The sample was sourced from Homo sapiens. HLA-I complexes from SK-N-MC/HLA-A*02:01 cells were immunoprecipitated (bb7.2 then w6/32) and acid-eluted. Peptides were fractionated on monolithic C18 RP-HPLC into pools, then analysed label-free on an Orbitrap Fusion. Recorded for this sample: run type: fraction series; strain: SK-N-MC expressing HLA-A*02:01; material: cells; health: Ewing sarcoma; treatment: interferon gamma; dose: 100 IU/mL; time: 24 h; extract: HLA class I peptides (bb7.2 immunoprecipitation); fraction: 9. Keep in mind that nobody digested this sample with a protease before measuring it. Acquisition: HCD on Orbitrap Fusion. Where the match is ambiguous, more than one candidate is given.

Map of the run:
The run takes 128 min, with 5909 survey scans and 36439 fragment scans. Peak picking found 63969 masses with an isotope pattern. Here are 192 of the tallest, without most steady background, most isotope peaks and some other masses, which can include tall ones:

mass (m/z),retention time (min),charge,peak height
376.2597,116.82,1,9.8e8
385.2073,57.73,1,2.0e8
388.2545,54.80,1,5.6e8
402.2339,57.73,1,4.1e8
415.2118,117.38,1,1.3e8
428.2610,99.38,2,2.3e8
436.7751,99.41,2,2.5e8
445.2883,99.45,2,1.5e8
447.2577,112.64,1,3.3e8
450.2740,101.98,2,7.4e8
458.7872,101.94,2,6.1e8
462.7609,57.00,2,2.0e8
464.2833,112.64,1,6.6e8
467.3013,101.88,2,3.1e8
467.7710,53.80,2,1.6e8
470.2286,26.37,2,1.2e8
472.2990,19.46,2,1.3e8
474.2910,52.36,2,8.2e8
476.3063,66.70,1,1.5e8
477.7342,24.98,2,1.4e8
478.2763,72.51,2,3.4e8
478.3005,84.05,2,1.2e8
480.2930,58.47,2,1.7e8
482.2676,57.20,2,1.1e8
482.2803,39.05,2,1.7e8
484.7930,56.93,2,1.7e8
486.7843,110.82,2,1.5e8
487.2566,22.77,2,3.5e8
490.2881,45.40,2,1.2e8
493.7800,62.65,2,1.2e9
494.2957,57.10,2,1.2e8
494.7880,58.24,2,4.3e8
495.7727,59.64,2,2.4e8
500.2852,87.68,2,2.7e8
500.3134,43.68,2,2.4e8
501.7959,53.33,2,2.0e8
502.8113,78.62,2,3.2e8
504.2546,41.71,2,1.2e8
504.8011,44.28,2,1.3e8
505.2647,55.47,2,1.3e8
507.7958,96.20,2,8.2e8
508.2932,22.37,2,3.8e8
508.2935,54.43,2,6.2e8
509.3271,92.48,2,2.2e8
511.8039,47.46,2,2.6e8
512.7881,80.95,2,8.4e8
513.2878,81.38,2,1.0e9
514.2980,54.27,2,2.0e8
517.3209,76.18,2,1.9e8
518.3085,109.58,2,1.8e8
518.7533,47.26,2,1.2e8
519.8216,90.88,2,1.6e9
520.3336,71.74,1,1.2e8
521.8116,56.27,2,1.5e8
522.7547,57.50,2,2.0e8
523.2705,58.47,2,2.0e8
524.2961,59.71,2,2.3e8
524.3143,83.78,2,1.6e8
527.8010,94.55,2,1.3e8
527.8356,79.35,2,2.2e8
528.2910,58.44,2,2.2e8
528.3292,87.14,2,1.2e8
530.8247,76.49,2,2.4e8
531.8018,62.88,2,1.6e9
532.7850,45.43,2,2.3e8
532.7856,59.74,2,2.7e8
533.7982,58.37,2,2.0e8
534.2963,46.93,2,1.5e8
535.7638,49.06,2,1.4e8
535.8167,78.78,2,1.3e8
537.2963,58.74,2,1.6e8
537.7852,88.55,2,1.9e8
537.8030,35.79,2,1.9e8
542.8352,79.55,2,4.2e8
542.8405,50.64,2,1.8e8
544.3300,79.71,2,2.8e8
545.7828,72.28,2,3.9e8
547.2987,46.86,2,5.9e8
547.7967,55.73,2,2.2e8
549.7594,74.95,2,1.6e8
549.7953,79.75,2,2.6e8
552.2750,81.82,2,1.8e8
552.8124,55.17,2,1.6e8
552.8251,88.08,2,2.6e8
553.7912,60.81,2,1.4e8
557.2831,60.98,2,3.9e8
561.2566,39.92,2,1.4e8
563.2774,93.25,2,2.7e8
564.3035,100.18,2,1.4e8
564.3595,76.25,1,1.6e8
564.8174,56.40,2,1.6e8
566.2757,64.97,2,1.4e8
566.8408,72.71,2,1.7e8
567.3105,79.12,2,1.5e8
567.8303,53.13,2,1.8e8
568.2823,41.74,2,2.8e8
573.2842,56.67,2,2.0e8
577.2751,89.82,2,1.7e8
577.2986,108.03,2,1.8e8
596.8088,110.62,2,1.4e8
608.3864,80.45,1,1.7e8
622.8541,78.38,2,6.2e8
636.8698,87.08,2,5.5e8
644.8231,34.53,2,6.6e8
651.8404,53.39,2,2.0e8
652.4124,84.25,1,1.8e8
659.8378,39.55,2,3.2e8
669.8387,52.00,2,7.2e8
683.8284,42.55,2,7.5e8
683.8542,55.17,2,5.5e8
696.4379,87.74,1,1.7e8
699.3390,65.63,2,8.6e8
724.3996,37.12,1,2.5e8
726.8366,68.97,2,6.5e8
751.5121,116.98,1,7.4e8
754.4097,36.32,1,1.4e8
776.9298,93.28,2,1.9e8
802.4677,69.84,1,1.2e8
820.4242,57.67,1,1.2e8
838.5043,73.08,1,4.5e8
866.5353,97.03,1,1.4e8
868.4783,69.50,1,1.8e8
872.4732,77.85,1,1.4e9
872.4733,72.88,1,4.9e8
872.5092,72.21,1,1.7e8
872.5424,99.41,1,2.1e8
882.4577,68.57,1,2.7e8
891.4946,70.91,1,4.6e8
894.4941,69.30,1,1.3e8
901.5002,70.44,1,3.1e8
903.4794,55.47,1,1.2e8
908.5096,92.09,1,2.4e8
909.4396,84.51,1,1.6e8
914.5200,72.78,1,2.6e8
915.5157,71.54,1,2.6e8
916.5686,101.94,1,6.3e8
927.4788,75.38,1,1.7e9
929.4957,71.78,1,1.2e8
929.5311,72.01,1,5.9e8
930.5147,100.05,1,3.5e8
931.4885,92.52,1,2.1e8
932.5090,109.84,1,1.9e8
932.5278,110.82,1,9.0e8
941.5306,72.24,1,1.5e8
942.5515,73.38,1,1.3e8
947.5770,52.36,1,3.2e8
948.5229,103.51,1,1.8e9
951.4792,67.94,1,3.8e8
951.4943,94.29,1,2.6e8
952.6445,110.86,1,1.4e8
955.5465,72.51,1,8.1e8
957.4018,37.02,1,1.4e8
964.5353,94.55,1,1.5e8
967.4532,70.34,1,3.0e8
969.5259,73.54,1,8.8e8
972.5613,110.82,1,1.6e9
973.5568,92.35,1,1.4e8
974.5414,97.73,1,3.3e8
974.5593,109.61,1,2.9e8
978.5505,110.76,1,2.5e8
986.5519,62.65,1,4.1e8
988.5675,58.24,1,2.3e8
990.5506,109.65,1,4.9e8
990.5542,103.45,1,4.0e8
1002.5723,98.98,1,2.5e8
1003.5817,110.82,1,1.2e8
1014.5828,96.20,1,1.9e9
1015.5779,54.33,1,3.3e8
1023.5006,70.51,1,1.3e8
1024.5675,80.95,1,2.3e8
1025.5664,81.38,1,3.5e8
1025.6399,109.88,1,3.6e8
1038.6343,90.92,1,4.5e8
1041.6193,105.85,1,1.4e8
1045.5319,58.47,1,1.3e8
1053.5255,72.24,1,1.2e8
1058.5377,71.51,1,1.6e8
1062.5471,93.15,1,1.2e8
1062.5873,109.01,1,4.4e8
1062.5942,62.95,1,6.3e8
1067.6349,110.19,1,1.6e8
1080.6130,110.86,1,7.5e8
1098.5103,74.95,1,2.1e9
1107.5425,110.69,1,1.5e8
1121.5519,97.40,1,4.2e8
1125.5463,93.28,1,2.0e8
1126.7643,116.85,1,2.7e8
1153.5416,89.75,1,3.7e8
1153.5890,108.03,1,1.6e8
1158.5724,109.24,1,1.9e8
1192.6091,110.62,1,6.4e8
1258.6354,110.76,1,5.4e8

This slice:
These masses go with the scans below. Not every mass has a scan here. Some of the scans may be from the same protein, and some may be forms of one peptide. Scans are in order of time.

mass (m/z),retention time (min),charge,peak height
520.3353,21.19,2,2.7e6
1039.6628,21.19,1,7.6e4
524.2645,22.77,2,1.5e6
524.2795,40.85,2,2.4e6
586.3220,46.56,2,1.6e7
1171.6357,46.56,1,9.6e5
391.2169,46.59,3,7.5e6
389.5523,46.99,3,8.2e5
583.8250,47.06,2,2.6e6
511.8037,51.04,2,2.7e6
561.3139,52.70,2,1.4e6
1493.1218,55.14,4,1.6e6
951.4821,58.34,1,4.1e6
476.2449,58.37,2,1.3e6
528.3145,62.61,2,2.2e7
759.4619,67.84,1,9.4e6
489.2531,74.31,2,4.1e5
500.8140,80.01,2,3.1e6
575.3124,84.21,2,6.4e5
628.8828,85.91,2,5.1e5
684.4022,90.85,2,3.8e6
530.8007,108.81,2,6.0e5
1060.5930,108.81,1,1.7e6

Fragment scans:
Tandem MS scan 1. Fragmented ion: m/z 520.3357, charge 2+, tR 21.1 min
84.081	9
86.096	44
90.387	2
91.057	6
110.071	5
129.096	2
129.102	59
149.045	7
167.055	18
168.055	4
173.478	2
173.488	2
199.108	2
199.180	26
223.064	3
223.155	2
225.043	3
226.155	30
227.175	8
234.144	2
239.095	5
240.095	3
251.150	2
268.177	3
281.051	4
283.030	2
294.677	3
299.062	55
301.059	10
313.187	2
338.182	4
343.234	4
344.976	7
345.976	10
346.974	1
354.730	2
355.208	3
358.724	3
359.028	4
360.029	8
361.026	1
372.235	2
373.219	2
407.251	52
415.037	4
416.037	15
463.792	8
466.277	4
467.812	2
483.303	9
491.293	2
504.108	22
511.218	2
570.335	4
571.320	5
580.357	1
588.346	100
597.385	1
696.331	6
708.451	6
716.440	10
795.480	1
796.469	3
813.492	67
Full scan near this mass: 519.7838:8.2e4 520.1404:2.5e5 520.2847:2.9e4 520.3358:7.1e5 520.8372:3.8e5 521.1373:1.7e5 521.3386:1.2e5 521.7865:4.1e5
Peaks accounted for: Imm-K-NH3 = 84.08; Imm-L/I = 86.10; int(PT) = 199.11; a2 = 199.18; int(PK) = 226.16; b2 = 227.18; y2 = 234.14; y5(2+) = 294.68; int(PTR) = 355.21; y6(2+) = 358.72; y3-H2O = 372.24; y3-NH3 = 373.22; y7(2+) = 407.25; y8(2+) = 463.79; b8(2+) = 467.81; int(KPTR) = 483.30; y4 = 491.29; y5-H2O = 570.34; y5-NH3 = 571.32; int(PKPTR) = 580.36; y5 = 588.35; int(PKPTRK) = 708.45; y6 = 716.44; y7-H2O = 795.48; y7-NH3 = 796.47; y7 = 813.49
Assignment: ILPKPTRKS
Conf.: 99%
Source protein: Small ribosomal subunit protein eS7 (RPS7, P62081)

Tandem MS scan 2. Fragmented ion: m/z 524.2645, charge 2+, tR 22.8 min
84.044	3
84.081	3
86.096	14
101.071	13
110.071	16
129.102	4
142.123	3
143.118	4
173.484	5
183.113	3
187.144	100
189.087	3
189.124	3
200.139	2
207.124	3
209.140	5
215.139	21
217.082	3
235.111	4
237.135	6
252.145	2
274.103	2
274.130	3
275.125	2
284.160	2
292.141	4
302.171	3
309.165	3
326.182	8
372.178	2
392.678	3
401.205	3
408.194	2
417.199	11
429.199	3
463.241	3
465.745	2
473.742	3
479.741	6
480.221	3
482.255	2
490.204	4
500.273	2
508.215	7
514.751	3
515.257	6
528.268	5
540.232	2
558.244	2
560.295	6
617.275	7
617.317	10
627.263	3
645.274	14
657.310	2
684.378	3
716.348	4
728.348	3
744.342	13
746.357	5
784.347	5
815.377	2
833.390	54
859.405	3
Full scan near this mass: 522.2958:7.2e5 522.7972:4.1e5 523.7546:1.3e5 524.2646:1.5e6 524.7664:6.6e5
Peaks accounted for: Imm-E-H2O = 84.04; Imm-L/I = 86.10; Imm-H = 110.07; a2 = 187.14; int(SE-CO) = 189.09; y2 = 189.12; int(HV-CO) = 209.14; b2 = 215.14; int(SE) = 217.08; int(HV) = 237.14; int(SEG) = 274.10; int(HH) = 275.13; b3-H2O = 284.16; int(GPH) = 292.14; b3 = 302.17; y6(2+) = 309.17; y3 = 326.18; int(PHH) = 372.18; y8-H2O(2+) = 408.19; y8(2+) = 417.20; int(GPHH) = 429.20; y4 = 463.24; y9(2+) = 473.74; b9(2+) = 479.74; precursor-H2O(2+) = 515.26; y5 = 560.30; y6 = 617.32; y7-H2O = 728.35; y7 = 746.36; y8-H2O = 815.38; y8 = 833.39; b8 = 859.41
Assignment: TLSEGPHHVA
Conf.: 99%
Source protein: Dynamin-like GTPase OPA1, mitochondrial (OPA1, O60313)

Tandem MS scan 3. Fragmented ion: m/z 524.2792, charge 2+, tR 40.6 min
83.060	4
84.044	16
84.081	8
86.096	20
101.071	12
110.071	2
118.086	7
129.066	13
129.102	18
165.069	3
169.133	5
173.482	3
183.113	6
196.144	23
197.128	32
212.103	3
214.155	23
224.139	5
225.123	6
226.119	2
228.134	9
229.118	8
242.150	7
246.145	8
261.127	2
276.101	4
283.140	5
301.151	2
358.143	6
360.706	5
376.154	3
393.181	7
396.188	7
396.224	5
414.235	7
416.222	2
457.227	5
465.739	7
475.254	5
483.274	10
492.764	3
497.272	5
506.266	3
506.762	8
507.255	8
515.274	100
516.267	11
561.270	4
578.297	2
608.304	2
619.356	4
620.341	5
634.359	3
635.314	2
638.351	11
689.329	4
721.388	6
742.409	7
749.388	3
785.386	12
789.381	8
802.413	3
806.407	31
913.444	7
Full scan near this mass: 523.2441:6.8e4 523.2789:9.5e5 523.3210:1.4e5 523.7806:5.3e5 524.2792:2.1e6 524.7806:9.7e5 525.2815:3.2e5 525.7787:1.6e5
Peaks accounted for: Imm-Q-NH3 = 84.04; Imm-K-NH3 = 84.08; Imm-L/I = 86.10; a1 = 101.07; y1 = 118.09; a2 = 214.16; b2-H2O = 224.14; b2-NH3 = 225.12; y2-H2O = 228.13; y2-NH3 = 229.12; b2 = 242.15; y2 = 246.15; int(IM(ox)) = 261.13; int(M(ox)Q) = 276.10; int(GDK) = 301.15; y3-NH3 = 376.15; y3 = 393.18; b4-H2O = 396.19; int(IGDK) = 414.24; b8-NH3(2+) = 457.23; b8(2+) = 465.74; y4 = 506.27; precursor-H2O(2+) = 515.27; y5 = 634.36; b6-NH3 = 638.35; y7-CH4SO = 742.41; y6 = 749.39; b7-NH3 = 785.39; y7-NH3 = 789.38; b7 = 802.41; y7 = 806.41; b8-NH3 = 913.44
Assignment: QIGDKIM(ox)QV
Conf.: 99%
Source protein: Tax1-binding protein 3 (TAX1BP3, O14907)

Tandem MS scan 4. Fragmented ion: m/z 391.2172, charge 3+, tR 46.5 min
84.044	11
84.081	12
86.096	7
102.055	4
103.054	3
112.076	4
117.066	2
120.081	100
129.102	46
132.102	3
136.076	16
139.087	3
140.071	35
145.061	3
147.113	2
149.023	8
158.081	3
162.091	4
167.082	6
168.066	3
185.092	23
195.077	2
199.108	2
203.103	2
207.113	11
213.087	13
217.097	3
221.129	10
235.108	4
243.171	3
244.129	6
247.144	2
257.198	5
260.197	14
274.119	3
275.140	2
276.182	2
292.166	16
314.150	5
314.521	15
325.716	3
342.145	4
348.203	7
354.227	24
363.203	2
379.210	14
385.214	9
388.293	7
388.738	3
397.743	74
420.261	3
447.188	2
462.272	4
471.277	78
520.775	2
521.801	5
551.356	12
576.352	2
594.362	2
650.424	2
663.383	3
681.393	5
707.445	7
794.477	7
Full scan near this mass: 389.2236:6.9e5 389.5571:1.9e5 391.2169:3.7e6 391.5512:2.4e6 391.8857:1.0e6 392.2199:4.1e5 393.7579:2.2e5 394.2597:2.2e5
Peaks accounted for: Imm-E-H2O = 84.04; Imm-K-NH3 = 84.08; Imm-L/I = 86.10; a1 = 102.06; int(SG-CO) = 117.07; Imm-F = 120.08; y1 = 132.10; Imm-Y = 136.08; int(SG) = 145.06; a2 = 203.10; int(FS-CO) = 207.11; b2-H2O = 213.09; int(FS-H2O) = 217.10; int(FS) = 235.11; y2-NH3 = 243.17; int(SGV) = 244.13; int(KK) = 257.20; y2 = 260.20; y4(2+) = 276.18; int(YK) = 292.17; y8(3+) = 314.52; y5(2+) = 325.72; y9(3+) = 348.20; y6(2+) = 354.23; precursor-H2O(3+) = 385.21; y3 = 388.29; y7-H2O(2+) = 388.74; y7(2+) = 397.74; int(YKK) = 420.26; b4-H2O = 447.19; y8-H2O(2+) = 462.27; y8(2+) = 471.28; b9(2+) = 520.78; y9(2+) = 521.80; y4 = 551.36; y5 = 650.42; y6 = 707.45; y7 = 794.48
Assignment: ETFSGVYKKL
Conf.: 99%
Source protein: Small ribosomal subunit protein eS7 (RPS7, P62081)

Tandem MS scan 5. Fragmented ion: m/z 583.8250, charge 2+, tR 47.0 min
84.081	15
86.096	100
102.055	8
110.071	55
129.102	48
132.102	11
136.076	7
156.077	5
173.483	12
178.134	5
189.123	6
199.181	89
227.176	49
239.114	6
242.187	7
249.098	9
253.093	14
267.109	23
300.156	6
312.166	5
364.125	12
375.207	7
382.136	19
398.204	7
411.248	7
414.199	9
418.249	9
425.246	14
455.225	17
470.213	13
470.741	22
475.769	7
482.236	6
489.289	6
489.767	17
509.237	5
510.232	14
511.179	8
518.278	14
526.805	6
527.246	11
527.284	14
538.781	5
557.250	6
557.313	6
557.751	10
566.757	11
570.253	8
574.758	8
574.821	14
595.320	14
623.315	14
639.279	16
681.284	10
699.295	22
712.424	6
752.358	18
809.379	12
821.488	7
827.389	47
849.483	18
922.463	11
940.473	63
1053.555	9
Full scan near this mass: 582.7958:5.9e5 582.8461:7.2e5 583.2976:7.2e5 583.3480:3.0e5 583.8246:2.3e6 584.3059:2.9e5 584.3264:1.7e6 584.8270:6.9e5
Peaks accounted for: Imm-K-NH3 = 84.08; Imm-L/I = 86.10; Imm-E = 102.06; Imm-H = 110.07; y1 = 132.10; y2 = 189.12; a2 = 199.18; b2 = 227.18; int(HE-CO) = 239.11; int(LK) = 242.19; int(HE-H2O) = 249.10; int(DH) = 253.09; int(HE) = 267.11; y3-H2O = 300.16; int(EDH-H2O) = 364.13; int(EDH) = 382.14; y7(2+) = 414.20; b7(2+) = 425.25; y4 = 455.23; y8(2+) = 470.74; b8(2+) = 489.77; int(KEDH) = 510.23; int(EDHE) = 511.18; b9(2+) = 518.28; y9(2+) = 527.28; y5 = 570.25; precursor-H2O(2+) = 574.82; y6-H2O = 681.28; y6 = 699.30; b6 = 712.42; y7-H2O = 809.38; a7 = 821.49; y7 = 827.39; b7 = 849.48; y8-H2O = 922.46; y8 = 940.47; y9 = 1053.56
Assignment: LLLKEDHEGL
Conf.: 99%
Source protein: Golgi-associated PDZ and coiled-coil motif-containing protein (GOPC, Q9HD26)

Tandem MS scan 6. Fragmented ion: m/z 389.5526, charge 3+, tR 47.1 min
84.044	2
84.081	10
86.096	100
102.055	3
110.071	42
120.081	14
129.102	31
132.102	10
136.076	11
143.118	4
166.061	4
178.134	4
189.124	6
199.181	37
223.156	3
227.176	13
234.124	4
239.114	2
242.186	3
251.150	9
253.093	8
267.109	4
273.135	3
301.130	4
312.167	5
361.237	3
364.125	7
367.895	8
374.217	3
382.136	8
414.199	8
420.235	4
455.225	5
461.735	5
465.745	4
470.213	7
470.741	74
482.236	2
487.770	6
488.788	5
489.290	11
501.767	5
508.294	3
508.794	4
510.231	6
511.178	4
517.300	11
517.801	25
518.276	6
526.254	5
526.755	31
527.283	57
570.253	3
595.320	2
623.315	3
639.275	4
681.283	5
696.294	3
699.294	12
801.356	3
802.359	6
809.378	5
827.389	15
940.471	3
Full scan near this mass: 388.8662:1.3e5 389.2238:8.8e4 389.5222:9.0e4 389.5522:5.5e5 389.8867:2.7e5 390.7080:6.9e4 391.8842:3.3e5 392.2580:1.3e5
Same neutral mass as scan 5, in a different charge state and at about the same time. The peaks in common include that scan's y4, y5, y6, y7, y7(2+), y8, y8(2+) and y9(2+).
Peaks accounted for: Imm-E-H2O = 84.04; Imm-K-NH3 = 84.08; Imm-L/I = 86.10; Imm-E = 102.06; Imm-H = 110.07; y1 = 132.10; y2 = 189.12; a2 = 199.18; b2 = 227.18; int(HE-CO) = 239.11; int(LK) = 242.19; int(DH) = 253.09; int(HE) = 267.11; int(EDH-H2O) = 364.13; int(EDH) = 382.14; y7(2+) = 414.20; y4 = 455.23; y8-H2O(2+) = 461.74; y8(2+) = 470.74; int(KEDH) = 510.23; int(EDHE) = 511.18; b9(2+) = 518.28; y9(2+) = 527.28; y5 = 570.25; y6-H2O = 681.28; y6 = 699.29; y7-H2O = 809.38; y7 = 827.39; y8 = 940.47
Assignment: LLLKEDHEGL
Conf.: 99%
Source protein: Golgi-associated PDZ and coiled-coil motif-containing protein (GOPC, Q9HD26)

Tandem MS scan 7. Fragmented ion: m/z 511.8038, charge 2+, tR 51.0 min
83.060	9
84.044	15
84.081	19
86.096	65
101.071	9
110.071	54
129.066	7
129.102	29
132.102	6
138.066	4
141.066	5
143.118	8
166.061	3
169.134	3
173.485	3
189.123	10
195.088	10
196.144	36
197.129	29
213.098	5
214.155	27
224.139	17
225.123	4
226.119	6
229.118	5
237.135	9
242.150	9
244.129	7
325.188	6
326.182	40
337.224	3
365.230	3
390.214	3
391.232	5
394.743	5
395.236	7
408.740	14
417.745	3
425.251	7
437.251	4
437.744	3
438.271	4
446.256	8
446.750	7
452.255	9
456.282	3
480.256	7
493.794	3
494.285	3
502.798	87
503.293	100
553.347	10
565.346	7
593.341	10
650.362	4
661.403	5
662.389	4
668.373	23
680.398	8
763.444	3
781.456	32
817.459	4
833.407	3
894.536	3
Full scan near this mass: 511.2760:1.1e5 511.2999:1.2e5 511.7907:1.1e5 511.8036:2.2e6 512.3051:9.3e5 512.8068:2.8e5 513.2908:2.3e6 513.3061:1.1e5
Peaks accounted for: Imm-Q-NH3 = 84.04; Imm-K-NH3 = 84.08; Imm-L/I = 86.10; a1 = 101.07; Imm-H = 110.07; y1 = 132.10; y2 = 189.12; int(HG) = 195.09; a2 = 214.16; b2-H2O = 224.14; b2-NH3 = 225.12; int(LD) = 229.12; int(VH) = 237.14; b2 = 242.15; int(DK) = 244.13; y3 = 326.18; b3-H2O = 337.22; int(KVH) = 365.23; y7(2+) = 391.23; b7-H2O(2+) = 408.74; b7(2+) = 417.75; y4 = 425.25; b8-H2O(2+) = 437.25; b8-NH3(2+) = 437.74; b8(2+) = 446.26; b4-H2O = 452.26; int(LDKV) = 456.28; int(DKVH) = 480.26; precursor-H2O(2+) = 502.80; precursor-NH3(2+) = 503.29; y5 = 553.35; y6-H2O = 650.36; y6 = 668.37; b6-NH3 = 680.40; y7-H2O = 763.44; y7 = 781.46; b7-NH3 = 817.46; y8 = 894.54
Assignment: QLLDKVHGL
Conf.: 99%
Source protein: EMILIN-3 (EMILIN3, Q9NT22)

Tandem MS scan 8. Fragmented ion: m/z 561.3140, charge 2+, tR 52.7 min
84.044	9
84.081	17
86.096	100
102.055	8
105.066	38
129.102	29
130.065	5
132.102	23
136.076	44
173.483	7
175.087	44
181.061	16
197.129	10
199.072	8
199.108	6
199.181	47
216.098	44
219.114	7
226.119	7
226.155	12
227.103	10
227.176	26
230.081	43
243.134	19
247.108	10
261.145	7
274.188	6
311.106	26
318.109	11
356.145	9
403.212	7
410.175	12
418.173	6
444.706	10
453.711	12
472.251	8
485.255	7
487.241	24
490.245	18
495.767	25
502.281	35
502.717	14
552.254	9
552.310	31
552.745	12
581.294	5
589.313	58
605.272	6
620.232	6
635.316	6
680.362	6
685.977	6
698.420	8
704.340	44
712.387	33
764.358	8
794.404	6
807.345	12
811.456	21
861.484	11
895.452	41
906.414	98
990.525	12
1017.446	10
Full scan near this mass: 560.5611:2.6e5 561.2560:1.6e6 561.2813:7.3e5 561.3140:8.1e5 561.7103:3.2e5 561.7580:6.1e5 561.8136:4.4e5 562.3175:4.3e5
Peaks accounted for: Imm-E-H2O = 84.04; Imm-K-NH3 = 84.08; Imm-L/I = 86.10; Imm-E = 102.06; y1 = 132.10; Imm-Y = 136.08; a2 = 199.18; b2 = 227.18; y2-H2O = 243.13; y2 = 261.15; int(TNKQ) = 472.25; b8(2+) = 495.77; precursor-H2O(2+) = 552.31; y5 = 680.36; b6 = 698.42; y6 = 794.40; b7 = 861.48; y7 = 895.45; b8 = 990.53
Assignment: LLTNKQYEL
Conf.: 99%
Source protein: Schlafen family member 5 (SLFN5, Q08AF3)
Probably mixed in: YM(ox)VPKPEEI (2+), giving b2 = 311.11; b3 = 410.18; y4 = 487.24; y6 = 712.39; y7 = 811.46

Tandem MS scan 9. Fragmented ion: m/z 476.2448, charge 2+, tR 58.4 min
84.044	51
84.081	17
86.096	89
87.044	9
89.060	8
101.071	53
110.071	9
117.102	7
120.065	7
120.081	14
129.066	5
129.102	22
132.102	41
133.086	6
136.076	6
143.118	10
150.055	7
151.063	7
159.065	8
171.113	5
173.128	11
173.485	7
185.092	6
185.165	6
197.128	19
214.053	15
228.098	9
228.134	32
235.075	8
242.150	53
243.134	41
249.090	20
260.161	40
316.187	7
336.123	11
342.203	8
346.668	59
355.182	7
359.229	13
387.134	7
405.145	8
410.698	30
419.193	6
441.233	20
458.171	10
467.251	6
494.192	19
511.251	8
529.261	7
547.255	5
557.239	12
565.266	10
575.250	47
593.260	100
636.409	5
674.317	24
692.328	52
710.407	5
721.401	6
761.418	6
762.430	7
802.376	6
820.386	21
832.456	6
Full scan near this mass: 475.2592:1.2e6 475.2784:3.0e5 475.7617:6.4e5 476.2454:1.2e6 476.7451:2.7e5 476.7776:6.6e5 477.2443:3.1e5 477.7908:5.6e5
Peaks accounted for: Imm-Q-NH3 = 84.04; Imm-L/I = 86.10; Imm-Q = 101.07; y1 = 132.10; int(AV-CO) = 143.12; int(AV) = 171.11; b2-CH4SO = 185.09; int(VQ) = 228.13; int(M(ox)S) = 235.08; y2-H2O = 242.15; y2-NH3 = 243.13; b2 = 249.09; y2 = 260.16; b3 = 336.12; y3-NH3 = 342.20; y3 = 359.23; b4-H2O = 405.15; b5 = 494.19; b6-CH4SO = 529.26; a6 = 565.27; b6-H2O = 575.25; b6 = 593.26; b7-H2O = 674.32; b7 = 692.33; b8-H2O = 802.38; b8 = 820.39
Assignment: TM(ox)SSAVVQL
Conf.: 99%
Source protein: Actin nucleation-promoting factor WASL (WASL, O00401)

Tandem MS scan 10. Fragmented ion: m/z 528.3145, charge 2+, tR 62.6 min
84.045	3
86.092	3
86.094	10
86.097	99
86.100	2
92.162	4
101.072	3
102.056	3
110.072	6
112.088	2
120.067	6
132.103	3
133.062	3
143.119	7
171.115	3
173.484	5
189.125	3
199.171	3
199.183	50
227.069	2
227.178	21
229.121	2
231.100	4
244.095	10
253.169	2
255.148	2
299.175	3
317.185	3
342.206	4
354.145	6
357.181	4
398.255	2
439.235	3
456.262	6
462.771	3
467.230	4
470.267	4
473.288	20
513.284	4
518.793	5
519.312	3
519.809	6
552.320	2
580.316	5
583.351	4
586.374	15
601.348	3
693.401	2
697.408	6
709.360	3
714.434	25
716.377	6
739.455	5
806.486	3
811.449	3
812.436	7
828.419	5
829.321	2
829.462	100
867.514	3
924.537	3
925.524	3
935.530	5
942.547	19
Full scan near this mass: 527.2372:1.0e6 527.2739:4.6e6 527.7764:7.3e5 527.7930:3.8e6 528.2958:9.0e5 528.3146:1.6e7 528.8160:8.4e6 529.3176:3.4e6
Peaks accounted for: Imm-Q-NH3 = 84.05; Imm-L/I = 86.10; Imm-Q = 101.07; Imm-R-NH3 = 112.09; y1 = 132.10; y2-H2O = 171.12; y2 = 189.13; a2 = 199.18; b2 = 227.18; int(LD) = 229.12; int(DQ) = 244.10; y3-H2O = 299.18; y3 = 317.19; b3 = 342.21; int(LDQ) = 357.18; int(QIR) = 398.26; y4-NH3 = 456.26; b8(2+) = 462.77; b4 = 470.27; y4 = 473.29; int(DQIR) = 513.28; precursor-H2O(2+) = 519.31; precursor-NH3(2+) = 519.81; b5 = 583.35; y5 = 586.37; y6-NH3 = 697.41; y6 = 714.43; b6 = 739.46; y7-H2O = 811.45; y7-NH3 = 812.44; y7 = 829.46; b7 = 867.51; b8 = 924.54; y8-NH3 = 925.52; y8 = 942.55
Assignment: LLDQIRQGI
Conf.: 99%
Source protein: Actin nucleation-promoting factor WASL (WASL, O00401) (or a close relative)

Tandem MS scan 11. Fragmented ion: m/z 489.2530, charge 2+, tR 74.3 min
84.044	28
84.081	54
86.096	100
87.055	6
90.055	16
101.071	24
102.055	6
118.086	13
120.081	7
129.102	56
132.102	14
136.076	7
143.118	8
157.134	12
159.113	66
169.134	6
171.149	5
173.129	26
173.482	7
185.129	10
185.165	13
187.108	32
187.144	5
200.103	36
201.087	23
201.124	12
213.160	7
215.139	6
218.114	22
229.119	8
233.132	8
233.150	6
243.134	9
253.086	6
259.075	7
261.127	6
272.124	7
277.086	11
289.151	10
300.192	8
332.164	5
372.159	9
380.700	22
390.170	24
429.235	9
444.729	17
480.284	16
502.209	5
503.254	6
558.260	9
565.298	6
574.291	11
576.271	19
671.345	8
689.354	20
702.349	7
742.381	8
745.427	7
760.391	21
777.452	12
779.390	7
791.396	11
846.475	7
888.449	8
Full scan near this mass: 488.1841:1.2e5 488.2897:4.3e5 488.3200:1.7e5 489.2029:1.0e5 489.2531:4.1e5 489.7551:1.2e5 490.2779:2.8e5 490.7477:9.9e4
Peaks accounted for: Imm-E-H2O = 84.04; Imm-L/I = 86.10; y1 = 90.06; Imm-Q = 101.07; Imm-E = 102.06; int(IA-CO) = 157.13; a2 = 159.11; int(IA) = 185.13; int(VL-CO) = 185.17; b2 = 187.11; y2-H2O = 200.10; y2-NH3 = 201.09; int(VL) = 213.16; int(LE-CO) = 215.14; y2 = 218.11; int(M(ox)I-CO) = 233.13; int(LE) = 243.13; int(EM(ox)-H2O) = 259.08; int(M(ox)I) = 261.13; y3-NH3 = 272.12; int(EM(ox)) = 277.09; y3 = 289.15; b3 = 300.19; int(M(ox)IA) = 332.16; int(LEM(ox)-H2O) = 372.16; int(LEM(ox)) = 390.17; b4 = 429.24; int(LEM(ox)I) = 503.25; b5-H2O = 558.26; b5 = 576.27; b6-H2O = 671.35; b6 = 689.35; b7-H2O = 742.38; b7 = 760.39; y7 = 791.40; b8 = 888.45
Assignment: SVLEM(ox)IAQA
Conf.: 99%
Source protein: Dynamin-like GTPase OPA1, mitochondrial (OPA1, O60313)

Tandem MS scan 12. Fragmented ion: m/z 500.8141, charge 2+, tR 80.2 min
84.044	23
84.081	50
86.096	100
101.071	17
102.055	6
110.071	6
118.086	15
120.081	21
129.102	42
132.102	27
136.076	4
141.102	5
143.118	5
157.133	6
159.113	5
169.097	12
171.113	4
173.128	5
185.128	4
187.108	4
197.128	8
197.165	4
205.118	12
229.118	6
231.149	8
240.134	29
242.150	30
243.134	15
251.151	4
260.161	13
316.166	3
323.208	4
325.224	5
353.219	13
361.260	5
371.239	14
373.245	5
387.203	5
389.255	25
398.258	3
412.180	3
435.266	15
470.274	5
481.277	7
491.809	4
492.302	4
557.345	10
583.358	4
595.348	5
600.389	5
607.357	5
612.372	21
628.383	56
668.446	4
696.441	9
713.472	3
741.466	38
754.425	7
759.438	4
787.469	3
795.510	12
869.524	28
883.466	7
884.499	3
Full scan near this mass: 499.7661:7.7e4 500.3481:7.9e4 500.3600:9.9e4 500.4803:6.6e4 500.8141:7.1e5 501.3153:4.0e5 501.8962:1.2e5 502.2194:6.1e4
Peaks accounted for: Imm-Q-NH3 = 84.04; Imm-K-NH3 = 84.08; Imm-L/I = 86.10; Imm-Q = 101.07; Imm-F = 120.08; y1 = 132.10; int(PA-CO) = 141.10; int(AL-CO) = 157.13; int(PA) = 169.10; int(AL) = 185.13; int(PAA) = 240.13; y2-H2O = 242.15; y2-NH3 = 243.13; y2 = 260.16; int(FPA) = 316.17; int(PAAL) = 353.22; a3 = 361.26; b7(2+) = 371.24; y3 = 373.25; int(FPAA) = 387.20; b3 = 389.26; b8(2+) = 435.27; int(PAALQ) = 481.28; precursor-H2O(2+) = 491.81; precursor-NH3(2+) = 492.30; b5 = 557.35; y6-NH3 = 595.35; a6 = 600.39; y6 = 612.37; b6 = 628.38; a7 = 713.47; b7 = 741.47; y7 = 759.44; b8 = 869.52
Assignment: KIFPAALQL
Conf.: 99%
Source protein: Trifunctional purine biosynthetic protein adenosine-3 (GART, P22102)

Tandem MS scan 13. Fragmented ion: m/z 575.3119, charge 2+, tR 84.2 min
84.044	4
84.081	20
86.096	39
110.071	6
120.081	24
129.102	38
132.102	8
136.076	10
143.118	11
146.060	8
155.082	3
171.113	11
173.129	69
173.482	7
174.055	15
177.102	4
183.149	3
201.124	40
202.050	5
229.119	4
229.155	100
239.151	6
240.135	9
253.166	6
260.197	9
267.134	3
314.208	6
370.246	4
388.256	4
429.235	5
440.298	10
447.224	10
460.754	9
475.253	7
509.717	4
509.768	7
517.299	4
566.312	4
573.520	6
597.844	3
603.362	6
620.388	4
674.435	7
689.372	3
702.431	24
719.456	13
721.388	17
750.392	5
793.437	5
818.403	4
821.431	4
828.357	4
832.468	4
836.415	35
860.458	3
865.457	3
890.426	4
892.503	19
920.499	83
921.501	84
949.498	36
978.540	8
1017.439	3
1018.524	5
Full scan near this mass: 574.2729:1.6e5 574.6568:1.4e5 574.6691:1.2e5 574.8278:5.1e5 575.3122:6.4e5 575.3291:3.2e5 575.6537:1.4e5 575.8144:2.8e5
Peaks accounted for: Imm-E-H2O = 84.04; Imm-K-NH3 = 84.08; Imm-L/I = 86.10; Imm-F = 120.08; y1 = 132.10; a2 = 173.13; b2 = 201.12; y2 = 260.20; b3 = 314.21; y3-H2O = 370.25; y3 = 388.26; b4 = 429.24; y8(2+) = 475.25; b9(2+) = 509.77; y4 = 517.30; precursor-H2O(2+) = 566.31; y6 = 721.39; y7-H2O = 818.40; y7 = 836.42; b8 = 890.43; y8 = 949.50; b9 = 1018.52
Assignment: SLLDGFEQKL
Conf.: 99%
Source protein: EMILIN-3 (EMILIN3, Q9NT22)

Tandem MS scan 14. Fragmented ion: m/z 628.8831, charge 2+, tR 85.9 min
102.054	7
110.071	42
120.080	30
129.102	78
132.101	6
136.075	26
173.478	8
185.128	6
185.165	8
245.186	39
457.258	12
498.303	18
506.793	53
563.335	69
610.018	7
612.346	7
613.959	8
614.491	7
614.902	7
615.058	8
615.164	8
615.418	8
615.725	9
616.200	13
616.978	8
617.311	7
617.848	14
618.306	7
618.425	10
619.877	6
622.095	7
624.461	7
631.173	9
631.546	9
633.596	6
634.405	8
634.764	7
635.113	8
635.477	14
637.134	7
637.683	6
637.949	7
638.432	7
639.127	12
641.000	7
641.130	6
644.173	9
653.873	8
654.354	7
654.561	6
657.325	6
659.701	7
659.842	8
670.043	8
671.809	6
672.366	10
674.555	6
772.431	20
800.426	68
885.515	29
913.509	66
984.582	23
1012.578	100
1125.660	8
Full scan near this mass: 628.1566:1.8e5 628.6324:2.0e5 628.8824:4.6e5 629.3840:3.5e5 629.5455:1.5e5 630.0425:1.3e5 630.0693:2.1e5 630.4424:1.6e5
Peaks accounted for: y1 = 132.10; y2 = 245.19; b8(2+) = 457.26; b4 = 498.30; b9(2+) = 506.79; b10(2+) = 563.34; precursor-H2O(2+) = 619.88; b6-H2O = 654.35; b6 = 672.37; a7 = 772.43; b7 = 800.43; a8 = 885.52; b8 = 913.51; a9 = 984.58; b9 = 1012.58; b10 = 1125.66
Assignment: RLLDSSQIVII
Conf.: 99%
Source protein: Transcription factor E2F1 (E2F1, Q01094)

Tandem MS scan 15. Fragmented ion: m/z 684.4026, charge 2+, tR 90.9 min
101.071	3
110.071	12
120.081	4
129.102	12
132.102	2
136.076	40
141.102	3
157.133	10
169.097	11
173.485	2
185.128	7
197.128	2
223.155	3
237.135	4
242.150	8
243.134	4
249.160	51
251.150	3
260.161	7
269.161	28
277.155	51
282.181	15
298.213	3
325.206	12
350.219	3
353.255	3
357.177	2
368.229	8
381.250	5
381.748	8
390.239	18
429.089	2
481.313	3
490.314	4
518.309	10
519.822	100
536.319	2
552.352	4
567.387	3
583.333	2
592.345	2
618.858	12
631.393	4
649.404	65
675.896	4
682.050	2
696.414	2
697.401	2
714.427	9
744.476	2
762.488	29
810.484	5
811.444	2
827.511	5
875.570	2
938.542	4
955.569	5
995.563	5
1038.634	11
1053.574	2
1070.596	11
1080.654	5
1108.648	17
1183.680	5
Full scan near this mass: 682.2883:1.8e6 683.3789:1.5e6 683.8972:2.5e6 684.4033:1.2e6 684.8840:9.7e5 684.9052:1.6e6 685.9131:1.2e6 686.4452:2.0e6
Peaks accounted for: Imm-Q = 101.07; y1 = 132.10; a2 = 157.13; b2 = 185.13; y2-H2O = 242.15; y2-NH3 = 243.13; y2 = 260.16; b3 = 298.21; y10-H2O(2+) = 583.33; y10(2+) = 592.35; b11(2+) = 618.86; precursor-NH3(2+) = 675.90; y6-NH3 = 697.40; y6 = 714.43; b7 = 810.48; y7 = 827.51; b8 = 938.54; y8 = 955.57; b9 = 995.56; y9-NH3 = 1053.57; y9 = 1070.60; a10 = 1080.65; b10 = 1108.65; y10 = 1183.68
Assignment: ALLDQIRQGIQL
Conf.: 99%
Source protein: Actin nucleation-promoting factor WASL (WASL, O00401) (or a close relative)

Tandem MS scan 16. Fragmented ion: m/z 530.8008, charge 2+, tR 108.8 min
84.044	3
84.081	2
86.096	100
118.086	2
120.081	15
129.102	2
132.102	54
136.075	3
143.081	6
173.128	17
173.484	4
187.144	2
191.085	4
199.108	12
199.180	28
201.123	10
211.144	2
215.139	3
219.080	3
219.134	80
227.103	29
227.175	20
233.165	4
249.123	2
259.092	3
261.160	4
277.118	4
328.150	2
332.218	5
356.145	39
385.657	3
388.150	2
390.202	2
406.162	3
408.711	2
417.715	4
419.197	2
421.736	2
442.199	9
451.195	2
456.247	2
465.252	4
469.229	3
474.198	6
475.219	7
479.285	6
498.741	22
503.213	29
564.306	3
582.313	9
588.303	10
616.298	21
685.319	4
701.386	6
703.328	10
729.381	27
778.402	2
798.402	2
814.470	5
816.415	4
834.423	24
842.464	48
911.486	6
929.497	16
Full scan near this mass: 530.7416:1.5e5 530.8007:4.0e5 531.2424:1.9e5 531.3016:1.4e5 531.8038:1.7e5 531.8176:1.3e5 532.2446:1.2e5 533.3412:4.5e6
Peaks accounted for: Imm-E-H2O = 84.04; Imm-L/I = 86.10; Imm-F = 120.08; y1 = 132.10; int(PE-CO) = 199.11; a2 = 199.18; y2-H2O = 201.12; int(LP) = 211.14; y2 = 219.13; int(PE) = 227.10; b2 = 227.18; int(FI-CO) = 233.17; int(EF-CO) = 249.12; int(EE) = 259.09; int(FI) = 261.16; int(EF) = 277.12; y3 = 332.22; int(PEE) = 356.15; int(EEF-H2O) = 388.15; int(EFI) = 390.20; int(EEF) = 406.16; int(LPEE) = 469.23; y4 = 479.29; int(PEEF) = 503.21; b5-H2O = 564.31; b5 = 582.31; int(PEEFI) = 616.30; a6 = 701.39; int(PEEFIS) = 703.33; b6 = 729.38; a7 = 814.47; y7-H2O = 816.42; y7 = 834.42; b7 = 842.46; b8-H2O = 911.49; b8 = 929.50
Assignment: LLPEEFISL
Conf.: 99%
Source protein: Transcription factor E2F1 (E2F1, Q01094)

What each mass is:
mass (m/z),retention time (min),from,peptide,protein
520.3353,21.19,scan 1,ILPKPTRKS,RPS7
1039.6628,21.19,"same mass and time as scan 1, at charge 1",ILPKPTRKS,RPS7
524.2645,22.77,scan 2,TLSEGPHHVA,OPA1
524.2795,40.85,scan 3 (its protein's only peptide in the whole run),QIGDKIM(ox)QV,TAX1BP3 (rests on one peptide)
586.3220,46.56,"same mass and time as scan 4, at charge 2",ETFSGVYKKL,RPS7
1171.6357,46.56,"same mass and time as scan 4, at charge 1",ETFSGVYKKL,RPS7
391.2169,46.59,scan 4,ETFSGVYKKL,RPS7
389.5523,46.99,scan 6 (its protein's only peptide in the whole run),LLLKEDHEGL,GOPC (rests on one peptide)
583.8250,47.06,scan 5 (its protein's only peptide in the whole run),LLLKEDHEGL,GOPC (rests on one peptide)
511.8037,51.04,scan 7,QLLDKVHGL,EMILIN3
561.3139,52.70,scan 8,LLTNKQYEL,SLFN5
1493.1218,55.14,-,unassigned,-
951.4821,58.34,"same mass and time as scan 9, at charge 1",TM(ox)SSAVVQL,WASL
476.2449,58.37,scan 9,TM(ox)SSAVVQL,WASL
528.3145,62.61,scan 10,LLDQIRQGI,WASL (or a close relative)
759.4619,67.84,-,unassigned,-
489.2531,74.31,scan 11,SVLEM(ox)IAQA,OPA1
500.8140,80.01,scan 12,KIFPAALQL,GART
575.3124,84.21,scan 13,SLLDGFEQKL,EMILIN3
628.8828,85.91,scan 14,RLLDSSQIVII,E2F1
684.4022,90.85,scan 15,ALLDQIRQGIQL,WASL (or a close relative)
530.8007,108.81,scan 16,LLPEEFISL,E2F1
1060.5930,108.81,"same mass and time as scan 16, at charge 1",LLPEEFISL,E2F1

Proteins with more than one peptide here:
- Scans 1 and 4: 2 peptides of Small ribosomal subunit protein eS7 (RPS7, P62081). These scans cover residues 100-108 and 171-180 of its 194 residues.
- Scans 2 and 11: 2 peptides of Dynamin-like GTPase OPA1, mitochondrial (OPA1, O60313). These scans cover residues 303-311 and 330-339 of its 960 residues.
- Scans 7 and 13: 2 peptides of EMILIN-3 (EMILIN3, Q9NT22). These scans cover residues 267-275 and 314-323 of its 766 residues.
- Scans 9, 10 and 15: 3 peptides of Actin nucleation-promoting factor WASL (WASL, O00401). These scans cover residues 40-48 and 436-447 of its 505 residues. 2 of the peptides could also come from a close relative.
- Scans 14 and 16: 2 peptides of Transcription factor E2F1 (E2F1, Q01094). These scans cover residues 26-36 and 394-402 of its 437 residues.